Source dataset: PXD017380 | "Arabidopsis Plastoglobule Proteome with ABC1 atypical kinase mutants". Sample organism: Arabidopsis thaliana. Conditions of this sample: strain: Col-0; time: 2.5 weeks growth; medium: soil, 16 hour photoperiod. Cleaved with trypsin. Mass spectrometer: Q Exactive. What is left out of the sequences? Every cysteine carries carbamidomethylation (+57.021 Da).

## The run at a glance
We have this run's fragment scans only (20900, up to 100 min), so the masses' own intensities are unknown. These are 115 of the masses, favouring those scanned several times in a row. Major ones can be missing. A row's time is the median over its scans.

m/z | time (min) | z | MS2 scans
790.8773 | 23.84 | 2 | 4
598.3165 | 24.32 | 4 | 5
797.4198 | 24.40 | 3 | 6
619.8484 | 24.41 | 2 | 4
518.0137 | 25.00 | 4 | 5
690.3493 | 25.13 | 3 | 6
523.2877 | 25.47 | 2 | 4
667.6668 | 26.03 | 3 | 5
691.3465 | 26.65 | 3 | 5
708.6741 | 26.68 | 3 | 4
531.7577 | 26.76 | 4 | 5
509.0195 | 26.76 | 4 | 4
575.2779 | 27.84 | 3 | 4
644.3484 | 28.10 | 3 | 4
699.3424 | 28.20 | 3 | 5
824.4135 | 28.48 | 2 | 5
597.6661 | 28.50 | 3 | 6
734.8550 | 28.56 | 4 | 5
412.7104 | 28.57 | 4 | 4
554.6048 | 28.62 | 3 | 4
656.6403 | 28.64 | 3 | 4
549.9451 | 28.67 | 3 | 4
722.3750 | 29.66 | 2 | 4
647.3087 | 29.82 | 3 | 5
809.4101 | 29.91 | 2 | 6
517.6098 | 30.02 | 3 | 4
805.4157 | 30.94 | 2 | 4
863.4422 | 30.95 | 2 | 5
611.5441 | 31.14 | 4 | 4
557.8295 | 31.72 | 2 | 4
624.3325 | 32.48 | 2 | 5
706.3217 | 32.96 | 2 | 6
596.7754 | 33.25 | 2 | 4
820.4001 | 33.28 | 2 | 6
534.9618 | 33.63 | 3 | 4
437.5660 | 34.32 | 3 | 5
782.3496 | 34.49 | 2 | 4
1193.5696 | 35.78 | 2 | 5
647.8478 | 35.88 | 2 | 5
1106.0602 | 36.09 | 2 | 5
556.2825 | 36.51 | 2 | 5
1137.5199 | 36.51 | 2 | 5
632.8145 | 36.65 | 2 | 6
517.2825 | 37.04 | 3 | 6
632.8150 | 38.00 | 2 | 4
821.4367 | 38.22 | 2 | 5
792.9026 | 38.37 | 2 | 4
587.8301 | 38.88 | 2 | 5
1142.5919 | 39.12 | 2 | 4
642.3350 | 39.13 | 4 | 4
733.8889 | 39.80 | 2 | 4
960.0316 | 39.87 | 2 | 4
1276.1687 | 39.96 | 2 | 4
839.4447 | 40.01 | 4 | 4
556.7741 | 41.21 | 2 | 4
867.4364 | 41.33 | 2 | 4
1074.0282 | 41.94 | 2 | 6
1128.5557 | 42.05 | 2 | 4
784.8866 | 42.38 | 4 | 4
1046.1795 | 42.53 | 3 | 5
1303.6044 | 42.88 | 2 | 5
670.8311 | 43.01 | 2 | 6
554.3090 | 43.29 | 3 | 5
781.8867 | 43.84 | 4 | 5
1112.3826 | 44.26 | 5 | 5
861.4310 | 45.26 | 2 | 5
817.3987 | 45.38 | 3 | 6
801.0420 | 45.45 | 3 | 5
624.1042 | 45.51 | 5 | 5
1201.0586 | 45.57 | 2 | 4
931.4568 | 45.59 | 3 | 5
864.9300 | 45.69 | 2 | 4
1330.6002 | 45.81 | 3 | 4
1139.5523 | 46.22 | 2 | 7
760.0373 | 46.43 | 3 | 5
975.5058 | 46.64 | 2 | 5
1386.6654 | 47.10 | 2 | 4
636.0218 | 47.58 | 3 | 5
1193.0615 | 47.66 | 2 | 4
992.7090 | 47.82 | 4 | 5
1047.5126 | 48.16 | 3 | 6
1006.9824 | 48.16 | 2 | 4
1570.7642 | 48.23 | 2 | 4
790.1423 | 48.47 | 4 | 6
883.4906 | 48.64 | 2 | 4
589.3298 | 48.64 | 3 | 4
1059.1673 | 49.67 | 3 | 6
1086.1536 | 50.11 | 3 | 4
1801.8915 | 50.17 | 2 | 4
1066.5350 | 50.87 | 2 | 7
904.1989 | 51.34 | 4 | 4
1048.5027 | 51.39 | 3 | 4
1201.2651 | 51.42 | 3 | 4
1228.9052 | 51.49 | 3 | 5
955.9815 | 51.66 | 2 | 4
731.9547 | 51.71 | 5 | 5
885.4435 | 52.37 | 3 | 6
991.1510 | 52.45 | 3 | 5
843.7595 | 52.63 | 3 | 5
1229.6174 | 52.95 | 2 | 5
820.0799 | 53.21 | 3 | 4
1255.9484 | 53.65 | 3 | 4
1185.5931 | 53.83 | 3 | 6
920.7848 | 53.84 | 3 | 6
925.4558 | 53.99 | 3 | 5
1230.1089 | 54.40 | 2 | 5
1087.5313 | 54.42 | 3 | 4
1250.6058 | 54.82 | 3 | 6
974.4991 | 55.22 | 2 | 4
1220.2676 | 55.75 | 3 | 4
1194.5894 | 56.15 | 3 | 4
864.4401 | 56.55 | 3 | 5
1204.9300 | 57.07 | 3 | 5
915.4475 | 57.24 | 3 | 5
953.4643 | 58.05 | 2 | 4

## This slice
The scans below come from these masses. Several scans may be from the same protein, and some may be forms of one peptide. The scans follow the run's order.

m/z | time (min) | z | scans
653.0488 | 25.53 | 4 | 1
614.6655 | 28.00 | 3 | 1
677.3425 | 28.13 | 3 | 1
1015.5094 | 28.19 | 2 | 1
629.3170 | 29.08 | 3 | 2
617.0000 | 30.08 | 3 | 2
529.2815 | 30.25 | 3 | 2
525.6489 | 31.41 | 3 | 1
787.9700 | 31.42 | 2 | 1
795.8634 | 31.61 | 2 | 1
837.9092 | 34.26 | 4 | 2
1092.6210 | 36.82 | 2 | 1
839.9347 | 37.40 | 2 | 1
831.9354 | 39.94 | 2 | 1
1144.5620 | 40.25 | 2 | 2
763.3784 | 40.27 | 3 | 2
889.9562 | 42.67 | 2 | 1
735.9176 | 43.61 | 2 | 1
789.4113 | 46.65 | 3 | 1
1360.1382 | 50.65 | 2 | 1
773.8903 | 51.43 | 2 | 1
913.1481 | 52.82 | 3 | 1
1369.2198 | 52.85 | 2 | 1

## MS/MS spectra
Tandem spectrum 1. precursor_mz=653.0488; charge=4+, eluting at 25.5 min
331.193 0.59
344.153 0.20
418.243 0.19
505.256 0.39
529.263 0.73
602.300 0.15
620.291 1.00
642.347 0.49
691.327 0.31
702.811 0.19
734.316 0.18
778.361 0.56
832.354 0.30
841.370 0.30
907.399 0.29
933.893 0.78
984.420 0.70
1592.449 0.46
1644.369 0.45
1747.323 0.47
Annotated peaks: 505.256 y5; 529.263 b5; 620.291 y6; 642.347 b6; 691.327 y7; 702.811 y13-H2O++; 778.361 y8; 832.354 y15-NH3++; 907.399 y9; 933.893 y17++; 984.420 y18++
Hits: {"GKEDVITGEEEEKEEESADSSPSK": "probable"}

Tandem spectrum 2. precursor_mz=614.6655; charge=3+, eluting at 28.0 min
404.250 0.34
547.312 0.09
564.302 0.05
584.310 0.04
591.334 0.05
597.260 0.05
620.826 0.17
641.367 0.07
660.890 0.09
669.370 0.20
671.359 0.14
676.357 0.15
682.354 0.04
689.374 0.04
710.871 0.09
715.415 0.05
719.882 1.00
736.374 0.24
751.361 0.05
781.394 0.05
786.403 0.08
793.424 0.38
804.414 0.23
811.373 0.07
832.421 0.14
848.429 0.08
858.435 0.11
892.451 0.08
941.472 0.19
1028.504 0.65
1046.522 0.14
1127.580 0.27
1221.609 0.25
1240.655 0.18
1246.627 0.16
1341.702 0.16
Annotated peaks: 547.312 y5; 584.310 b6-H2O; 620.826 y11++; 671.359 y12++; 676.357 y6; 710.871 y13-H2O++; 715.415 b7; 719.882 y13++; 786.403 y7-H2O; 793.424 y14++; 804.414 y7; 848.429 b16++; 941.472 y8; 1028.504 y9; 1127.580 y10; 1240.655 y11; 1341.702 y12
Hits: {"AGKFPTLVSHQESLEAK": "confident"}

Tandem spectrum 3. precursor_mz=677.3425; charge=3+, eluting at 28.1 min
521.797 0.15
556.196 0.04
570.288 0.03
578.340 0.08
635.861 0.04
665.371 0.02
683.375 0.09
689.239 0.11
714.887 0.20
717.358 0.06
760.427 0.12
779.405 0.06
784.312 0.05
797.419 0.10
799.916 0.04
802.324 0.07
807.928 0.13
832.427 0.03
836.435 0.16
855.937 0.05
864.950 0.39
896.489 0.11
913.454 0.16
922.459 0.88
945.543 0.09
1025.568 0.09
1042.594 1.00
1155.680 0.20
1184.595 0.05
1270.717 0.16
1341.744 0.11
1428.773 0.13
Annotated peaks: 521.797 y10++; 570.288 internal-PGKGET; 578.340 y11++; 635.861 y12++; 714.887 y14++; 760.427 y7; 779.405 y15++; 807.928 y16++; 836.435 y17++; 855.937 y18-H2O++; 864.950 y18++; 913.454 y19-H2O++; 922.459 y19++; 945.543 y9; 1025.568 y10-NH3; 1042.594 y10; 1155.680 y11; 1270.717 y12; 1341.744 y13; 1428.773 y14
Hits: {"SVDGGGESADLPGKGETINVK": "confident"}

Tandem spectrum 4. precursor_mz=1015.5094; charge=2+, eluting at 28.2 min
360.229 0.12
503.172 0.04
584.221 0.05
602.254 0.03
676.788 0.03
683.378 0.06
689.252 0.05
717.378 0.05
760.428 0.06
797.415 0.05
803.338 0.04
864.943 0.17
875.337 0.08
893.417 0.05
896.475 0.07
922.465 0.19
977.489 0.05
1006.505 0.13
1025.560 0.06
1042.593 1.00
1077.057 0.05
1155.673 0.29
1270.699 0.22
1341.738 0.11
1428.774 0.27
Same neutral mass as scan 3, in a different charge state and at about the same time. Recurring here: scan 3's y7, y10, y11, y12, y13, y14, y18++ and y19++.
Annotated peaks: 360.229 y3; 760.428 y7; 864.943 y18++; 875.337 b10; 922.465 y19++; 1006.505 precursor-H2O++; 1025.560 y10-NH3; 1042.593 y10; 1155.673 y11; 1270.699 y12; 1341.738 y13; 1428.774 y14
Hits: {"SVDGGGESADLPGKGETINVK": "probable"}

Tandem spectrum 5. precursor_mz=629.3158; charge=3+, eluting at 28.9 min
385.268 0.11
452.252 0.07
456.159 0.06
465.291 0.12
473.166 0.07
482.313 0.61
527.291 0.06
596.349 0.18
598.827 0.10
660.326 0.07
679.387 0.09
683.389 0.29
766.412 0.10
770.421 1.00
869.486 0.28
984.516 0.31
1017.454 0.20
Annotated peaks: 465.291 y4-NH3; 473.166 internal-DNQD; 482.313 y4; 527.291 b6-H2O; 596.349 y5; 660.326 b7; 683.389 y6; 770.421 y7; 869.486 y8; 984.516 y9; 1017.454 b10
Hits: {"VSTGSIDNQDVSSNPPLR": "probable"}

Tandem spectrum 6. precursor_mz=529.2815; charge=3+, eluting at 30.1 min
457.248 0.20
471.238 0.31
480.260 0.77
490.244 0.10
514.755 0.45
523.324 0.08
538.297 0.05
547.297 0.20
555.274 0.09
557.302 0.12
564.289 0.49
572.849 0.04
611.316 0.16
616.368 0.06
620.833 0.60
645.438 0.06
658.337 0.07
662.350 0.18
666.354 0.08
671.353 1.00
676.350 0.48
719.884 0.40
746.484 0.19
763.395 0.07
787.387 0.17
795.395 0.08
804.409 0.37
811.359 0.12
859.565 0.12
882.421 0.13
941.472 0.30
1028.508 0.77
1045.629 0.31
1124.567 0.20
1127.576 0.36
Against scan 2, the neutral mass is about 256.15 Da lighter. Shared peaks include that scan's y6, y7, y8, y9, y10, y11++, y12++ and y13++.
Annotated peaks: 471.238 y8++; 480.260 y13+++; 514.755 y9++; 555.274 b10-NH3++; 564.289 y10++; 611.316 b11-H2O++; 620.833 y11++; 658.337 y6-H2O; 662.350 y12-H2O++; 671.353 y12++; 676.350 y6; 719.884 y13++; 787.387 y7-NH3; 804.409 y7; 941.472 y8; 1028.508 y9; 1127.576 y10
Hits: {"FPTLVSHQESLEAK": "confident"}

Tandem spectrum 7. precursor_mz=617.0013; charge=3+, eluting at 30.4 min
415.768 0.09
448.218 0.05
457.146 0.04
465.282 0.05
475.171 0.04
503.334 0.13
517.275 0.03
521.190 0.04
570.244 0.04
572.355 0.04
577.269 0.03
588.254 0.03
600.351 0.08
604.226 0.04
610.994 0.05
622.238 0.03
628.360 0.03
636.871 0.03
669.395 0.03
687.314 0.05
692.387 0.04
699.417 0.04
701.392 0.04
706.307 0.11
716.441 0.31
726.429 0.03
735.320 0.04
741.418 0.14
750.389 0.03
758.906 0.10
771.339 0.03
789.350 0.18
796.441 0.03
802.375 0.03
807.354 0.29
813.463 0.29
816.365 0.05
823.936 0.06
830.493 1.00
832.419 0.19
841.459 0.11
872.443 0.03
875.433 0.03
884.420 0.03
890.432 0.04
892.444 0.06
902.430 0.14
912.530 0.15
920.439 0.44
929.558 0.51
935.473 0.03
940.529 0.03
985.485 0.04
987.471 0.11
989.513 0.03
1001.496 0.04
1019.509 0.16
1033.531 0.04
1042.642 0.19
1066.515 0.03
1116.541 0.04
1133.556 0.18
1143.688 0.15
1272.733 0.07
Annotated peaks: 448.218 b4; 465.282 y8++; 475.171 internal-DEET; 503.334 y4; 521.190 internal-FDEE; 572.355 y10++; 577.269 b5; 600.351 y5-NH3; 610.994 precursor-H2O+++; 628.360 y11-NH3++; 636.871 y11++; 692.387 y12-H2O++; 699.417 y6-NH3; 701.392 y12++; 706.307 b6; 716.441 y6; 750.389 y13-NH3++; 758.906 y13++; 789.350 b7-H2O; 807.354 b7; 813.463 y7-NH3; 823.936 y14-NH3++; 830.493 y7; 892.444 a8; 902.430 b8-H2O; 912.530 y8-NH3; 920.439 b8; 929.558 y8; 1001.496 b9-H2O; 1019.509 b9; 1042.642 y9; 1133.556 b10; 1143.688 y10; 1272.733 y11
Hits: {"GKFDEETLVNVNSIKR": "confident"}

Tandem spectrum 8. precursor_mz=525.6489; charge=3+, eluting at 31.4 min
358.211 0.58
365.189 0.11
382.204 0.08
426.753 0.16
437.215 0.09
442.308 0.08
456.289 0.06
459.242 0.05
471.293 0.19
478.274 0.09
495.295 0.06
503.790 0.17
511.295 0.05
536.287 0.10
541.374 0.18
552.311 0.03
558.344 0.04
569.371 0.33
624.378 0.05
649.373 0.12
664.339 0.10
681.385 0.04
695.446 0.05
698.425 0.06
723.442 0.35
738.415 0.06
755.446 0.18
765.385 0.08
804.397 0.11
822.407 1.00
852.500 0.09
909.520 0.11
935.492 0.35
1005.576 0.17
Annotated peaks: 358.211 y3; 426.753 y8++; 437.215 internal-PGPGQ; 471.293 y4; 495.295 internal-PGQVI; 503.790 y10++; 536.287 internal-PGPGQV; 541.374 a5; 569.371 b5; 695.446 a7; 698.425 y6; 723.442 b7; 738.415 y7-NH3; 755.446 y7; 852.500 y8; 909.520 y9; 1005.576 b10
Hits: {"KIDIVPGPGQVIPNK": "confident"}

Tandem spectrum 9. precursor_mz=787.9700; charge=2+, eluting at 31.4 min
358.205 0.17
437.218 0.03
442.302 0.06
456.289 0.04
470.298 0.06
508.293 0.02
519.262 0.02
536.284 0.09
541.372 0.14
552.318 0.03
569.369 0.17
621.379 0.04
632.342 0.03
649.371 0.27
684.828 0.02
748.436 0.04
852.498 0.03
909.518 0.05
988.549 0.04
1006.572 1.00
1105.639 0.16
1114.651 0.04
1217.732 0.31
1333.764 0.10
Same neutral mass as scan 8, at another charge and at about the same time. The peaks in common include that scan's b5, y8 and y9.
Annotated peaks: 437.218 internal-PGPGQ; 442.302 a4; 470.298 b4; 536.284 internal-PGPGQV; 541.372 a5; 569.369 b5; 852.498 y8; 909.518 y9; 988.549 b10-NH3; 1006.572 y10; 1105.639 y11; 1217.732 b12; 1333.764 y13
Hits: {"KIDIVPGPGQVIPNK": "probable"}

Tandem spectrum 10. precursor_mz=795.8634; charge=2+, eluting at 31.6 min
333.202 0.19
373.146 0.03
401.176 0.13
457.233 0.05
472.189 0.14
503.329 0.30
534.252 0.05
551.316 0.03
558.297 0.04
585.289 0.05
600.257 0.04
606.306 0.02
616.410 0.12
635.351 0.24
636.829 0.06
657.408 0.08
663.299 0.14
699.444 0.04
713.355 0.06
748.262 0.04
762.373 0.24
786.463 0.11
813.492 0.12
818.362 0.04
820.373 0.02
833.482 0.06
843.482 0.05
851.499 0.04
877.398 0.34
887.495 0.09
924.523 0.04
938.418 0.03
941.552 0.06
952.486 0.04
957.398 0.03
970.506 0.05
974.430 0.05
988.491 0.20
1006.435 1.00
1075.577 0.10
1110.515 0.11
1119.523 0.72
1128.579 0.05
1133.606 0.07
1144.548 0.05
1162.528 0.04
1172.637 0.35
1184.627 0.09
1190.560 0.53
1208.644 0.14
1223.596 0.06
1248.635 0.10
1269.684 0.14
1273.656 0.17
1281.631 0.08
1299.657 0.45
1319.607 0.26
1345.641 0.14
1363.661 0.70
Annotated peaks: 401.176 b4; 457.233 internal-IEDV; 534.252 y4; 585.289 b6; 663.299 y5; 762.373 y6; 877.398 y7; 1006.435 y8; 1119.523 y9; 1190.560 y10; 1319.607 y11
Hits: {"AAEEAIEDVEETER": "confident"}

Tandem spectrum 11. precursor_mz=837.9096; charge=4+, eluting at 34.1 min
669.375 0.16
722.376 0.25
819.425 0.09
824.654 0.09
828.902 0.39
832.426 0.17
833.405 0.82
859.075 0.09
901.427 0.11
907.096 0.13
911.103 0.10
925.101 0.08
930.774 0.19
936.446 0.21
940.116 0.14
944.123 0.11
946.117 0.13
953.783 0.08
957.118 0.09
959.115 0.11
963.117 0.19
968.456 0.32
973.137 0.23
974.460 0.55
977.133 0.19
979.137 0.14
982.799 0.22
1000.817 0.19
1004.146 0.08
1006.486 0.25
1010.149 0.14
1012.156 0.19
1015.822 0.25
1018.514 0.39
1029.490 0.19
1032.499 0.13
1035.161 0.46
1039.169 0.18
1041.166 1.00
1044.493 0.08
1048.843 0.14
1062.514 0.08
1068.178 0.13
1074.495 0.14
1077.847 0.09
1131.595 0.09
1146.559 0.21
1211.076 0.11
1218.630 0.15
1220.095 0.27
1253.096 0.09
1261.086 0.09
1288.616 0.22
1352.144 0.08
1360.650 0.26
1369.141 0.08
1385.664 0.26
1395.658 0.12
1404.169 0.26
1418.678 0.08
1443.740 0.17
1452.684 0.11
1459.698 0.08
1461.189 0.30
Annotated peaks: no ion series assigned
Hits: no reliable match

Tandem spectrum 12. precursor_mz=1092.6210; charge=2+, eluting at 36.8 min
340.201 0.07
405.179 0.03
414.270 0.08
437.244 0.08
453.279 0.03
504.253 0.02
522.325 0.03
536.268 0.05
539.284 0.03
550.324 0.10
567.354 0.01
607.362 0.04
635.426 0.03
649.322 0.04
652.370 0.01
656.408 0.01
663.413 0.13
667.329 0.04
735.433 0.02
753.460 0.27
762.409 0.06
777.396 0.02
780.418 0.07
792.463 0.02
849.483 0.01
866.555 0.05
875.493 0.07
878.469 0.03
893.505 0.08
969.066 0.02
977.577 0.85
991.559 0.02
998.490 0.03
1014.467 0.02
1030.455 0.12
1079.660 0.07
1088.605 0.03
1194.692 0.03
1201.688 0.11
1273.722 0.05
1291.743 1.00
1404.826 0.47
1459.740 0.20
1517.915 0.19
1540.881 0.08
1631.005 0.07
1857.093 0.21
Annotated peaks: 340.201 internal-PGGK; 414.270 y4; 437.244 internal-PPEL; 539.284 internal-PDNVL; 550.324 internal-PPELI; 649.322 b6-H2O; 656.408 y7; 663.413 internal-PPELIL; 667.329 b6; 753.460 y8; 762.409 b7-H2O; 780.418 b7; 866.555 y9; 875.493 b8-H2O; 893.505 b8; 969.066 y19-NH3++; 977.577 y19++; 1079.660 y11; 1194.692 y12; 1273.722 y13-H2O; 1291.743 y13; 1404.826 y14; 1517.915 y15; 1631.005 y16; 1857.093 y18
Hits: {"ETPPELILPDNVLPGGKPVAK": "confident"}

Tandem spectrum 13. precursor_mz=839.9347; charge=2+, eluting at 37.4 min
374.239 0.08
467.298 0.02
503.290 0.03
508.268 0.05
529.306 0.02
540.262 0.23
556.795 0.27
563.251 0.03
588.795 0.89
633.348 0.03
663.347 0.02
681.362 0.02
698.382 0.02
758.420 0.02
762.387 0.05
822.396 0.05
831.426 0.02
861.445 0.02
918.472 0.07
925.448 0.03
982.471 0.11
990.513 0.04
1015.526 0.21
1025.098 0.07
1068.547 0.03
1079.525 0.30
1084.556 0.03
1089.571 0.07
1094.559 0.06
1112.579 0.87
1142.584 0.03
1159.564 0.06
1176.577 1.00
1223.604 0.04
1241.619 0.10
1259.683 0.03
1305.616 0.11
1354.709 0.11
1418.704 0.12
Annotated peaks: 374.239 b3; 503.290 b4; 508.268 y9-CH4SO++; 540.262 y9++; 556.795 y10-CH4SO++; 588.795 y10++; 633.348 y5; 698.382 y6-CH4SO; 762.387 y6; 831.426 precursor-NH3++; 861.445 y7-CH4SO; 918.472 y8-CH4SO; 925.448 y7; 982.471 y8; 1015.526 y9-CH4SO; 1079.525 y9; 1112.579 y10-CH4SO; 1159.564 y10-NH3; 1176.577 y10; 1241.619 y11-CH4SO; 1305.616 y11; 1354.709 y12-CH4SO; 1418.704 y12
Hits: {"FILEPPGYEM[Oxidation]TPIR": "confident"}

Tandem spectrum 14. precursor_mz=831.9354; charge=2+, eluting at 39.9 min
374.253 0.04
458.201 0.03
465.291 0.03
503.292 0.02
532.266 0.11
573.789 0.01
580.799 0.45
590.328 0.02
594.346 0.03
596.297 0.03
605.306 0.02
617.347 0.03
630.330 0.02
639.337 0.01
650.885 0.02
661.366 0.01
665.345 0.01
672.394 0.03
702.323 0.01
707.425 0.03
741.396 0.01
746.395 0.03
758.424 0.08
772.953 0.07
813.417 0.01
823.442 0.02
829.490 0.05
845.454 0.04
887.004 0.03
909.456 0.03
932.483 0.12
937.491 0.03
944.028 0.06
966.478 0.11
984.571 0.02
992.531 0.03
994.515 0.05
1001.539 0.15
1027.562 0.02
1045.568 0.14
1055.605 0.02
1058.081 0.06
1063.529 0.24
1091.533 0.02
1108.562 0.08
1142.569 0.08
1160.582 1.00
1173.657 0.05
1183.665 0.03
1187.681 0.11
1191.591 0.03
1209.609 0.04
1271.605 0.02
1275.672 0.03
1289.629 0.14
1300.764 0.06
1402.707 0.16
Compared with scan 13, the neutral mass is about 16.00 Da lighter. Shared peaks include scan 13's b4. Shifted by that mass: scan 13's y5 to 617.347, y6 to 746.395, y7 to 909.456, y8 to 966.478, y9 to 1063.529.
Annotated peaks: 503.292 b4; 532.266 y9++; 580.799 y10++; 617.347 y5; 746.395 y6; 909.456 y7; 966.478 y8; 1063.529 y9; 1142.569 y10-H2O; 1160.582 y10; 1271.605 y11-H2O; 1289.629 y11; 1402.707 y12
Hits: {"FILEPPGYEMTPIR": "confident"}

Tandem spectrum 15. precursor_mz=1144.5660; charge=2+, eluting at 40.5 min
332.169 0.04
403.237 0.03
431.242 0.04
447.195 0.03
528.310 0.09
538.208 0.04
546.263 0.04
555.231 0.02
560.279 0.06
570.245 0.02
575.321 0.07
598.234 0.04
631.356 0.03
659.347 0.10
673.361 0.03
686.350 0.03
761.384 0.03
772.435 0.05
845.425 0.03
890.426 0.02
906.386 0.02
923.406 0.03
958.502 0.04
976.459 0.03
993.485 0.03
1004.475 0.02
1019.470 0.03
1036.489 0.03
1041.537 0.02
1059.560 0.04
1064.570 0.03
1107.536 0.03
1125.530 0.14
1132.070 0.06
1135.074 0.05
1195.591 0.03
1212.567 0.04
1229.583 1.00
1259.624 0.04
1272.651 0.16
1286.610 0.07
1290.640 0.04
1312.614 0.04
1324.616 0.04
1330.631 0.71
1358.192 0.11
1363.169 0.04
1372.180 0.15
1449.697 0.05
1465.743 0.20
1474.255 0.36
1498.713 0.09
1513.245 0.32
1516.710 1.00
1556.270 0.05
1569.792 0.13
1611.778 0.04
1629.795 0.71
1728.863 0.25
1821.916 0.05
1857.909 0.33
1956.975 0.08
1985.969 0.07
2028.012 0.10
Annotated peaks: 332.169 b3; 447.195 internal-M[Oxidation]AVE; 560.279 b5; 575.321 y5; 631.356 a6; 659.347 b6; 761.384 y7; 772.435 b7; 890.426 y8; 1004.475 y9; 1059.560 b9; 1212.567 y11-NH3; 1229.583 y11; 1312.614 y12-H2O; 1330.631 y12; 1498.713 y13-H2O; 1516.710 y13; 1611.778 y14-H2O; 1629.795 y14; 1728.863 y15; 1857.909 y16; 1956.975 y17; 2028.012 y18
Hits: {"IM[Oxidation]AVEVLWTPQNEADALSER": "confident"}

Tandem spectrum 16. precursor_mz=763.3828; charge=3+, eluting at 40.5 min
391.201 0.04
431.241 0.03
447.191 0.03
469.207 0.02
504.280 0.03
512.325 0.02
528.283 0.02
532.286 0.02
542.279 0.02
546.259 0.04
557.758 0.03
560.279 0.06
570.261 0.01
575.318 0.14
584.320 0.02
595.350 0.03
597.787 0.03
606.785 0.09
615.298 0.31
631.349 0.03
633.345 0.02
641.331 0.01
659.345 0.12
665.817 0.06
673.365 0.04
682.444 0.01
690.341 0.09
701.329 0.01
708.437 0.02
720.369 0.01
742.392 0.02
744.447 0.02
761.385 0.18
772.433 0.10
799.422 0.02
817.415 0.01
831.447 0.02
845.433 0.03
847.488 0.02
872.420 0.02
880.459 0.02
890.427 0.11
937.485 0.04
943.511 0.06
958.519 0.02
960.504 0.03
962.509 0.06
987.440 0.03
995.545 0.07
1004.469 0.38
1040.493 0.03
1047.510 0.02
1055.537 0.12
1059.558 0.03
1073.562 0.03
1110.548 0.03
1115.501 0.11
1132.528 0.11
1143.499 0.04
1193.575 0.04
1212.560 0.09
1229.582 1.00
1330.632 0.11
The same neutral mass as scan 15, in a different charge state and at about the same time. Recurring here: that scan's b7, b9, y5, y7, y8, y9, y11 and y12.
Annotated peaks: 391.201 y3; 447.191 internal-M[Oxidation]AVE; 469.207 internal-PQNE; 504.280 y4; 528.283 internal-EVLW; 532.286 a5; 557.758 y10-H2O++; 560.279 b5; 575.318 y5; 595.350 b6-CH4SO; 606.785 y11-NH3++; 615.298 y11++; 631.349 a6; 641.331 b6-H2O; 659.345 b6; 665.817 y12++; 690.341 y6; 708.437 b7-CH4SO; 761.385 y7; 772.433 b7; 872.420 y8-H2O; 890.427 y8; 958.519 b8; 987.440 y9-NH3; 1004.469 y9; 1059.558 b9; 1115.501 y10-NH3; 1132.528 y10; 1212.560 y11-NH3; 1229.582 y11; 1330.632 y12
Hits: {"IM[Oxidation]AVEVLWTPQNEADALSER": "confident"}

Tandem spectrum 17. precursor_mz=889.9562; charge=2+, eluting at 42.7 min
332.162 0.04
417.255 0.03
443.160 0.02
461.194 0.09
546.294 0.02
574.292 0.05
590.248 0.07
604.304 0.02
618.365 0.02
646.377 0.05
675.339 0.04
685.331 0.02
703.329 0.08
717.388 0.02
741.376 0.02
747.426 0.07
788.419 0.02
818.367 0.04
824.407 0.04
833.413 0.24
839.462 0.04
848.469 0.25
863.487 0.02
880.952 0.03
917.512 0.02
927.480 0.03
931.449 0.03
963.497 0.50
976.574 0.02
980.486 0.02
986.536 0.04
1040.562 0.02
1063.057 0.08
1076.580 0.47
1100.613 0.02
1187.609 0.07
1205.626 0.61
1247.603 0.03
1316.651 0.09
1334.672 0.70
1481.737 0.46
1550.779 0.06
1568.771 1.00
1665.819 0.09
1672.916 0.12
Annotated peaks: 332.162 internal-PSF; 546.294 a5; 574.292 b5; 590.248 internal-PSFEE; 646.377 y5; 675.339 a6; 685.331 b6-H2O; 703.329 b6; 741.376 y12++; 747.426 y6; 824.407 y14-H2O++; 833.413 y14++; 848.469 y7; 880.952 precursor-H2O++; 931.449 b8; 963.497 y8; 1076.580 y9; 1187.609 y10-H2O; 1205.626 y10; 1247.603 b11; 1316.651 y11-H2O; 1334.672 y11; 1481.737 y12; 1550.779 y13-H2O; 1568.771 y13; 1665.819 y14
Hits: {"LPSFEELDTTNMLLR": "confident"}

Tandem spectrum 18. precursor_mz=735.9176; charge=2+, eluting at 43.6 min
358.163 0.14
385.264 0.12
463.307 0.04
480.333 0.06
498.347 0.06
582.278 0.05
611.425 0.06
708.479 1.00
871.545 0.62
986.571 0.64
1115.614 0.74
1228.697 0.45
Annotated peaks: 358.163 internal-LED; 480.333 y4-H2O; 498.347 y4; 582.278 b5-H2O; 611.425 y5; 708.479 y6; 871.545 y7; 986.571 y8; 1115.614 y9; 1228.697 y10
Hits: {"ELLEDYPLLRPL": "confident"}

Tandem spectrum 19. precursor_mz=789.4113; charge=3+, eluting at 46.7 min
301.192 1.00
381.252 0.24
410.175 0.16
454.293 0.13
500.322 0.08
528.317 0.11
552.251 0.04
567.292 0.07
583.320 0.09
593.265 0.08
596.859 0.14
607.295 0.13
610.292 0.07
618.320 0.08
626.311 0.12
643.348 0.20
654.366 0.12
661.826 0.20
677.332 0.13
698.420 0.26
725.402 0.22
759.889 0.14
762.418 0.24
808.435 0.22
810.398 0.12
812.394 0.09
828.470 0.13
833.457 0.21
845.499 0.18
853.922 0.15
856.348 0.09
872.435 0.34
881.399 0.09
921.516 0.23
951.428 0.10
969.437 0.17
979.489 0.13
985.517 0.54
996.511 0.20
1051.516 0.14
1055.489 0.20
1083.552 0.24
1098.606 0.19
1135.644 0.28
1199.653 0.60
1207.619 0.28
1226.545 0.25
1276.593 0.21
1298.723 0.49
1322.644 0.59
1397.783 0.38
Annotated peaks: 583.320 y5; 654.366 y6; 725.402 y7; 808.435 y8-CH4SO; 828.470 y15-H2O++; 856.348 b8; 872.435 y8; 921.516 y9-CH4SO; 951.428 b9-H2O; 969.437 b9; 985.517 y9; 1098.606 y10; 1199.653 y11; 1298.723 y12; 1397.783 y13
Hits: {"ASGFSNEYIVVTILM[Oxidation]AAEGIHK": "probable"}

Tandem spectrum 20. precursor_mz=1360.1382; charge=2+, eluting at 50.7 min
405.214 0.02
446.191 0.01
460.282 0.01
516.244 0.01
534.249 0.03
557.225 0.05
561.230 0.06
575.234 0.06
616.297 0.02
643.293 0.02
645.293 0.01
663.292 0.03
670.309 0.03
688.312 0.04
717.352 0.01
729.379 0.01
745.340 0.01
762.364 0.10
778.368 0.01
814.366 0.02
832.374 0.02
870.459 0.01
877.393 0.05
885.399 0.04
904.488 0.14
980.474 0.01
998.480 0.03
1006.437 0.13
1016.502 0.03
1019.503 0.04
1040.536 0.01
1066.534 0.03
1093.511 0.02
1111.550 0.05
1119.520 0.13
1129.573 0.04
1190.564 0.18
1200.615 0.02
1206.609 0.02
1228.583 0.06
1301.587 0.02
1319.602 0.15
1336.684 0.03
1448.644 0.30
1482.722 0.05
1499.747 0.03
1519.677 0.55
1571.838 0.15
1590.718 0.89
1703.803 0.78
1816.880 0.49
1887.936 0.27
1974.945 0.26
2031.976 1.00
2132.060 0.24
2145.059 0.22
Against scan 10, the neutral mass is about 1128.55 Da heavier. The peaks in common include that scan's y4, y5, y6, y7, y8, y9, y10 and y11.
Annotated peaks: 405.214 y3; 446.191 b5; 516.244 y4-H2O; 534.249 y4; 557.225 b6-H2O; 575.234 b6; 645.293 y5-H2O; 663.292 y5; 670.309 b7-H2O; 688.312 b7; 745.340 b8; 762.364 y6; 814.366 b9-H2O; 832.374 b9; 877.393 y7; 885.399 b10-H2O; 998.480 b11-H2O; 1006.437 y8; 1016.502 b11; 1111.550 b12-H2O; 1119.520 y9; 1129.573 b12; 1190.564 y10; 1200.615 b13; 1301.587 y11-H2O; 1319.602 y11; 1448.644 y12; 1519.677 y13; 1590.718 y14; 1703.803 y15; 1816.880 y16; 1887.936 y17; 1974.945 y18; 2031.976 y19; 2145.059 y20
Hits: {"ATDTGEIGSALLAAEEAIEDVEETER": "probable"}

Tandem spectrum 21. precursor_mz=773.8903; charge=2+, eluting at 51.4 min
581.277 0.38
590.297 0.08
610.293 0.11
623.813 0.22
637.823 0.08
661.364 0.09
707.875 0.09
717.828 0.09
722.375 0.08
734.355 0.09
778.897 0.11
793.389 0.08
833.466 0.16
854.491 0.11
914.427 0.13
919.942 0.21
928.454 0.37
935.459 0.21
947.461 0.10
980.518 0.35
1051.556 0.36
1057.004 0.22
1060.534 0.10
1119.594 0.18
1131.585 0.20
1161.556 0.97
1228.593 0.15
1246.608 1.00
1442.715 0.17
Annotated peaks: no ion series assigned
Hits: no peptide assigned

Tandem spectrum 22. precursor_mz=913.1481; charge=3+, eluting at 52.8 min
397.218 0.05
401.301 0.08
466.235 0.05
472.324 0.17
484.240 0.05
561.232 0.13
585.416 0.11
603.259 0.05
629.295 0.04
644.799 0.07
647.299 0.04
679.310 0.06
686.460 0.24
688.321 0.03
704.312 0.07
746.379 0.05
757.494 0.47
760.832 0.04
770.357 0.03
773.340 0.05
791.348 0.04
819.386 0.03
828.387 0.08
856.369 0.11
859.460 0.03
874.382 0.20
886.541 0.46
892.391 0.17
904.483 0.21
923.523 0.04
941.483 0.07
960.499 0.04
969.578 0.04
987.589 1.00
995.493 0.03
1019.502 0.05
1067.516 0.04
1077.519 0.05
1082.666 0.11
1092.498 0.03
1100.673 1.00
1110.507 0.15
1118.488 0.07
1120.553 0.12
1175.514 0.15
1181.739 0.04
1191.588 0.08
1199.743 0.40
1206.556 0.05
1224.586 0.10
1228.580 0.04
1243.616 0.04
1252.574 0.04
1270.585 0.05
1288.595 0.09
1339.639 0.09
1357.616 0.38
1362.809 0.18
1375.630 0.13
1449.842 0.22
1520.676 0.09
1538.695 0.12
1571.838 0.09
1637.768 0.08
Annotated peaks: 472.324 y4; 484.240 internal-PEGLS; 585.416 y5; 603.259 b6; 686.460 y6; 704.312 b7; 757.494 y7; 773.340 b8-H2O; 791.348 b8; 874.382 b9-H2O; 886.541 y8; 892.391 b9; 923.523 y17++; 969.578 y9-H2O; 987.589 y9; 1082.666 y10-H2O; 1100.673 y10; 1118.488 b11; 1175.514 b12; 1181.739 y11-H2O; 1199.743 y11; 1270.585 b13-H2O; 1288.595 b13; 1357.616 b14-H2O; 1362.809 y12; 1375.630 b14; 1449.842 y13; 1520.676 b15-H2O; 1538.695 b15; 1637.768 b16
Hits: {"LAESSDTSTPEGLSYVLTEATLALLR": "confident"}

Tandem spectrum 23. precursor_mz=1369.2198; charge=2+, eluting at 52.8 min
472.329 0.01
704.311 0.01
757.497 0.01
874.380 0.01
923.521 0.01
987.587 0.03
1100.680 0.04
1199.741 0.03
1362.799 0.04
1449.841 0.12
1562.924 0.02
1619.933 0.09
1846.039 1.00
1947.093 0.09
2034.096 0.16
Same neutral mass as scan 22, in a different charge state and at about the same time. The peaks in common include scan 22's y4, y7, y9, y10, y11, y12, y13 and y17++.
Annotated peaks: 472.329 y4; 704.311 b7; 757.497 y7; 874.380 b9-H2O; 923.521 y17++; 987.587 y9; 1100.680 y10; 1199.741 y11; 1362.799 y12; 1449.841 y13; 1562.924 y14; 1619.933 y15; 1846.039 y17; 1947.093 y18; 2034.096 y19
Hits: {"LAESSDTSTPEGLSYVLTEATLALLR": "probable"}

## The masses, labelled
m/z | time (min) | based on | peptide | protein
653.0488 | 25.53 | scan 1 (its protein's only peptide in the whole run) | GKEDVITGEEEEKEEESADSSPSK | hypothetical protein (A0A7G2DYD9) (rests on one peptide)
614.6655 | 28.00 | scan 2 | AGKFPTLVSHQESLEAK | RPL10AB
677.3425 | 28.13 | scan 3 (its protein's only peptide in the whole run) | SVDGGGESADLPGKGETINVK | RABA1A (rests on one peptide)
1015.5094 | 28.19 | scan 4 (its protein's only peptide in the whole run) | SVDGGGESADLPGKGETINVK | RABA1A (rests on one peptide)
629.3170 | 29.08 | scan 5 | VSTGSIDNQDVSSNPPLR | hypothetical protein (A0A7G2EYL9)
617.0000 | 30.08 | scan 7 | GKFDEETLVNVNSIKR | FLAP1
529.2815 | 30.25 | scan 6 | FPTLVSHQESLEAK | RPL10AB
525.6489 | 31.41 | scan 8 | KIDIVPGPGQVIPNK | RABA4A
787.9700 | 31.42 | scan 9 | KIDIVPGPGQVIPNK | RABA4A
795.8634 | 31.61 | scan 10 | AAEEAIEDVEETER | PAP2
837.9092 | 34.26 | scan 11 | unknown | -
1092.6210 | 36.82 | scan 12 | ETPPELILPDNVLPGGKPVAK | GAMMACA2
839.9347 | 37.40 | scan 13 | FILEPPGYEM[Oxidation]TPIR | PLSP1
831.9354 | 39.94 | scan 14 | FILEPPGYEMTPIR | PLSP1
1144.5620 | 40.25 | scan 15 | IM[Oxidation]AVEVLWTPQNEADALSER | FLAP1
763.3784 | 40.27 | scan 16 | IM[Oxidation]AVEVLWTPQNEADALSER | FLAP1
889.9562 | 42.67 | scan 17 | LPSFEELDTTNMLLR | CLPP3
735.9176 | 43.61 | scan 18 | ELLEDYPLLRPL | FLAP1
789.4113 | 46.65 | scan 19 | ASGFSNEYIVVTILM[Oxidation]AAEGIHK | FLAP1
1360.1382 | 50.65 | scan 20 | ATDTGEIGSALLAAEEAIEDVEETER | PAP2
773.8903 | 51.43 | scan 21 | unknown | -
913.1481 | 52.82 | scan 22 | LAESSDTSTPEGLSYVLTEATLALLR | FLAP1
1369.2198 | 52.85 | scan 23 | LAESSDTSTPEGLSYVLTEATLALLR | FLAP1

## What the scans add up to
- Scans 2 and 6: 2 peptides of Large ribosomal subunit protein uL1y (RPL10AB, P59230). These scans cover residues 130-146 of its 216 residues.
- Scans 7, 15, 16, 18, 19, 22 and 23: 5 peptides of FLUCTUATING-LIGHT-ACCLIMATION protein 1, chloroplastic (FLAP1, Q8RWI0). These scans cover residues 232-257, 291-306, 314-335 and 360-391 of its 391 residues.
- Scans 10 and 20: 2 peptides of Probable plastid-lipid-associated protein 2, chloroplastic (PAP2, O49629). These scans cover residues 60-85 of its 310 residues.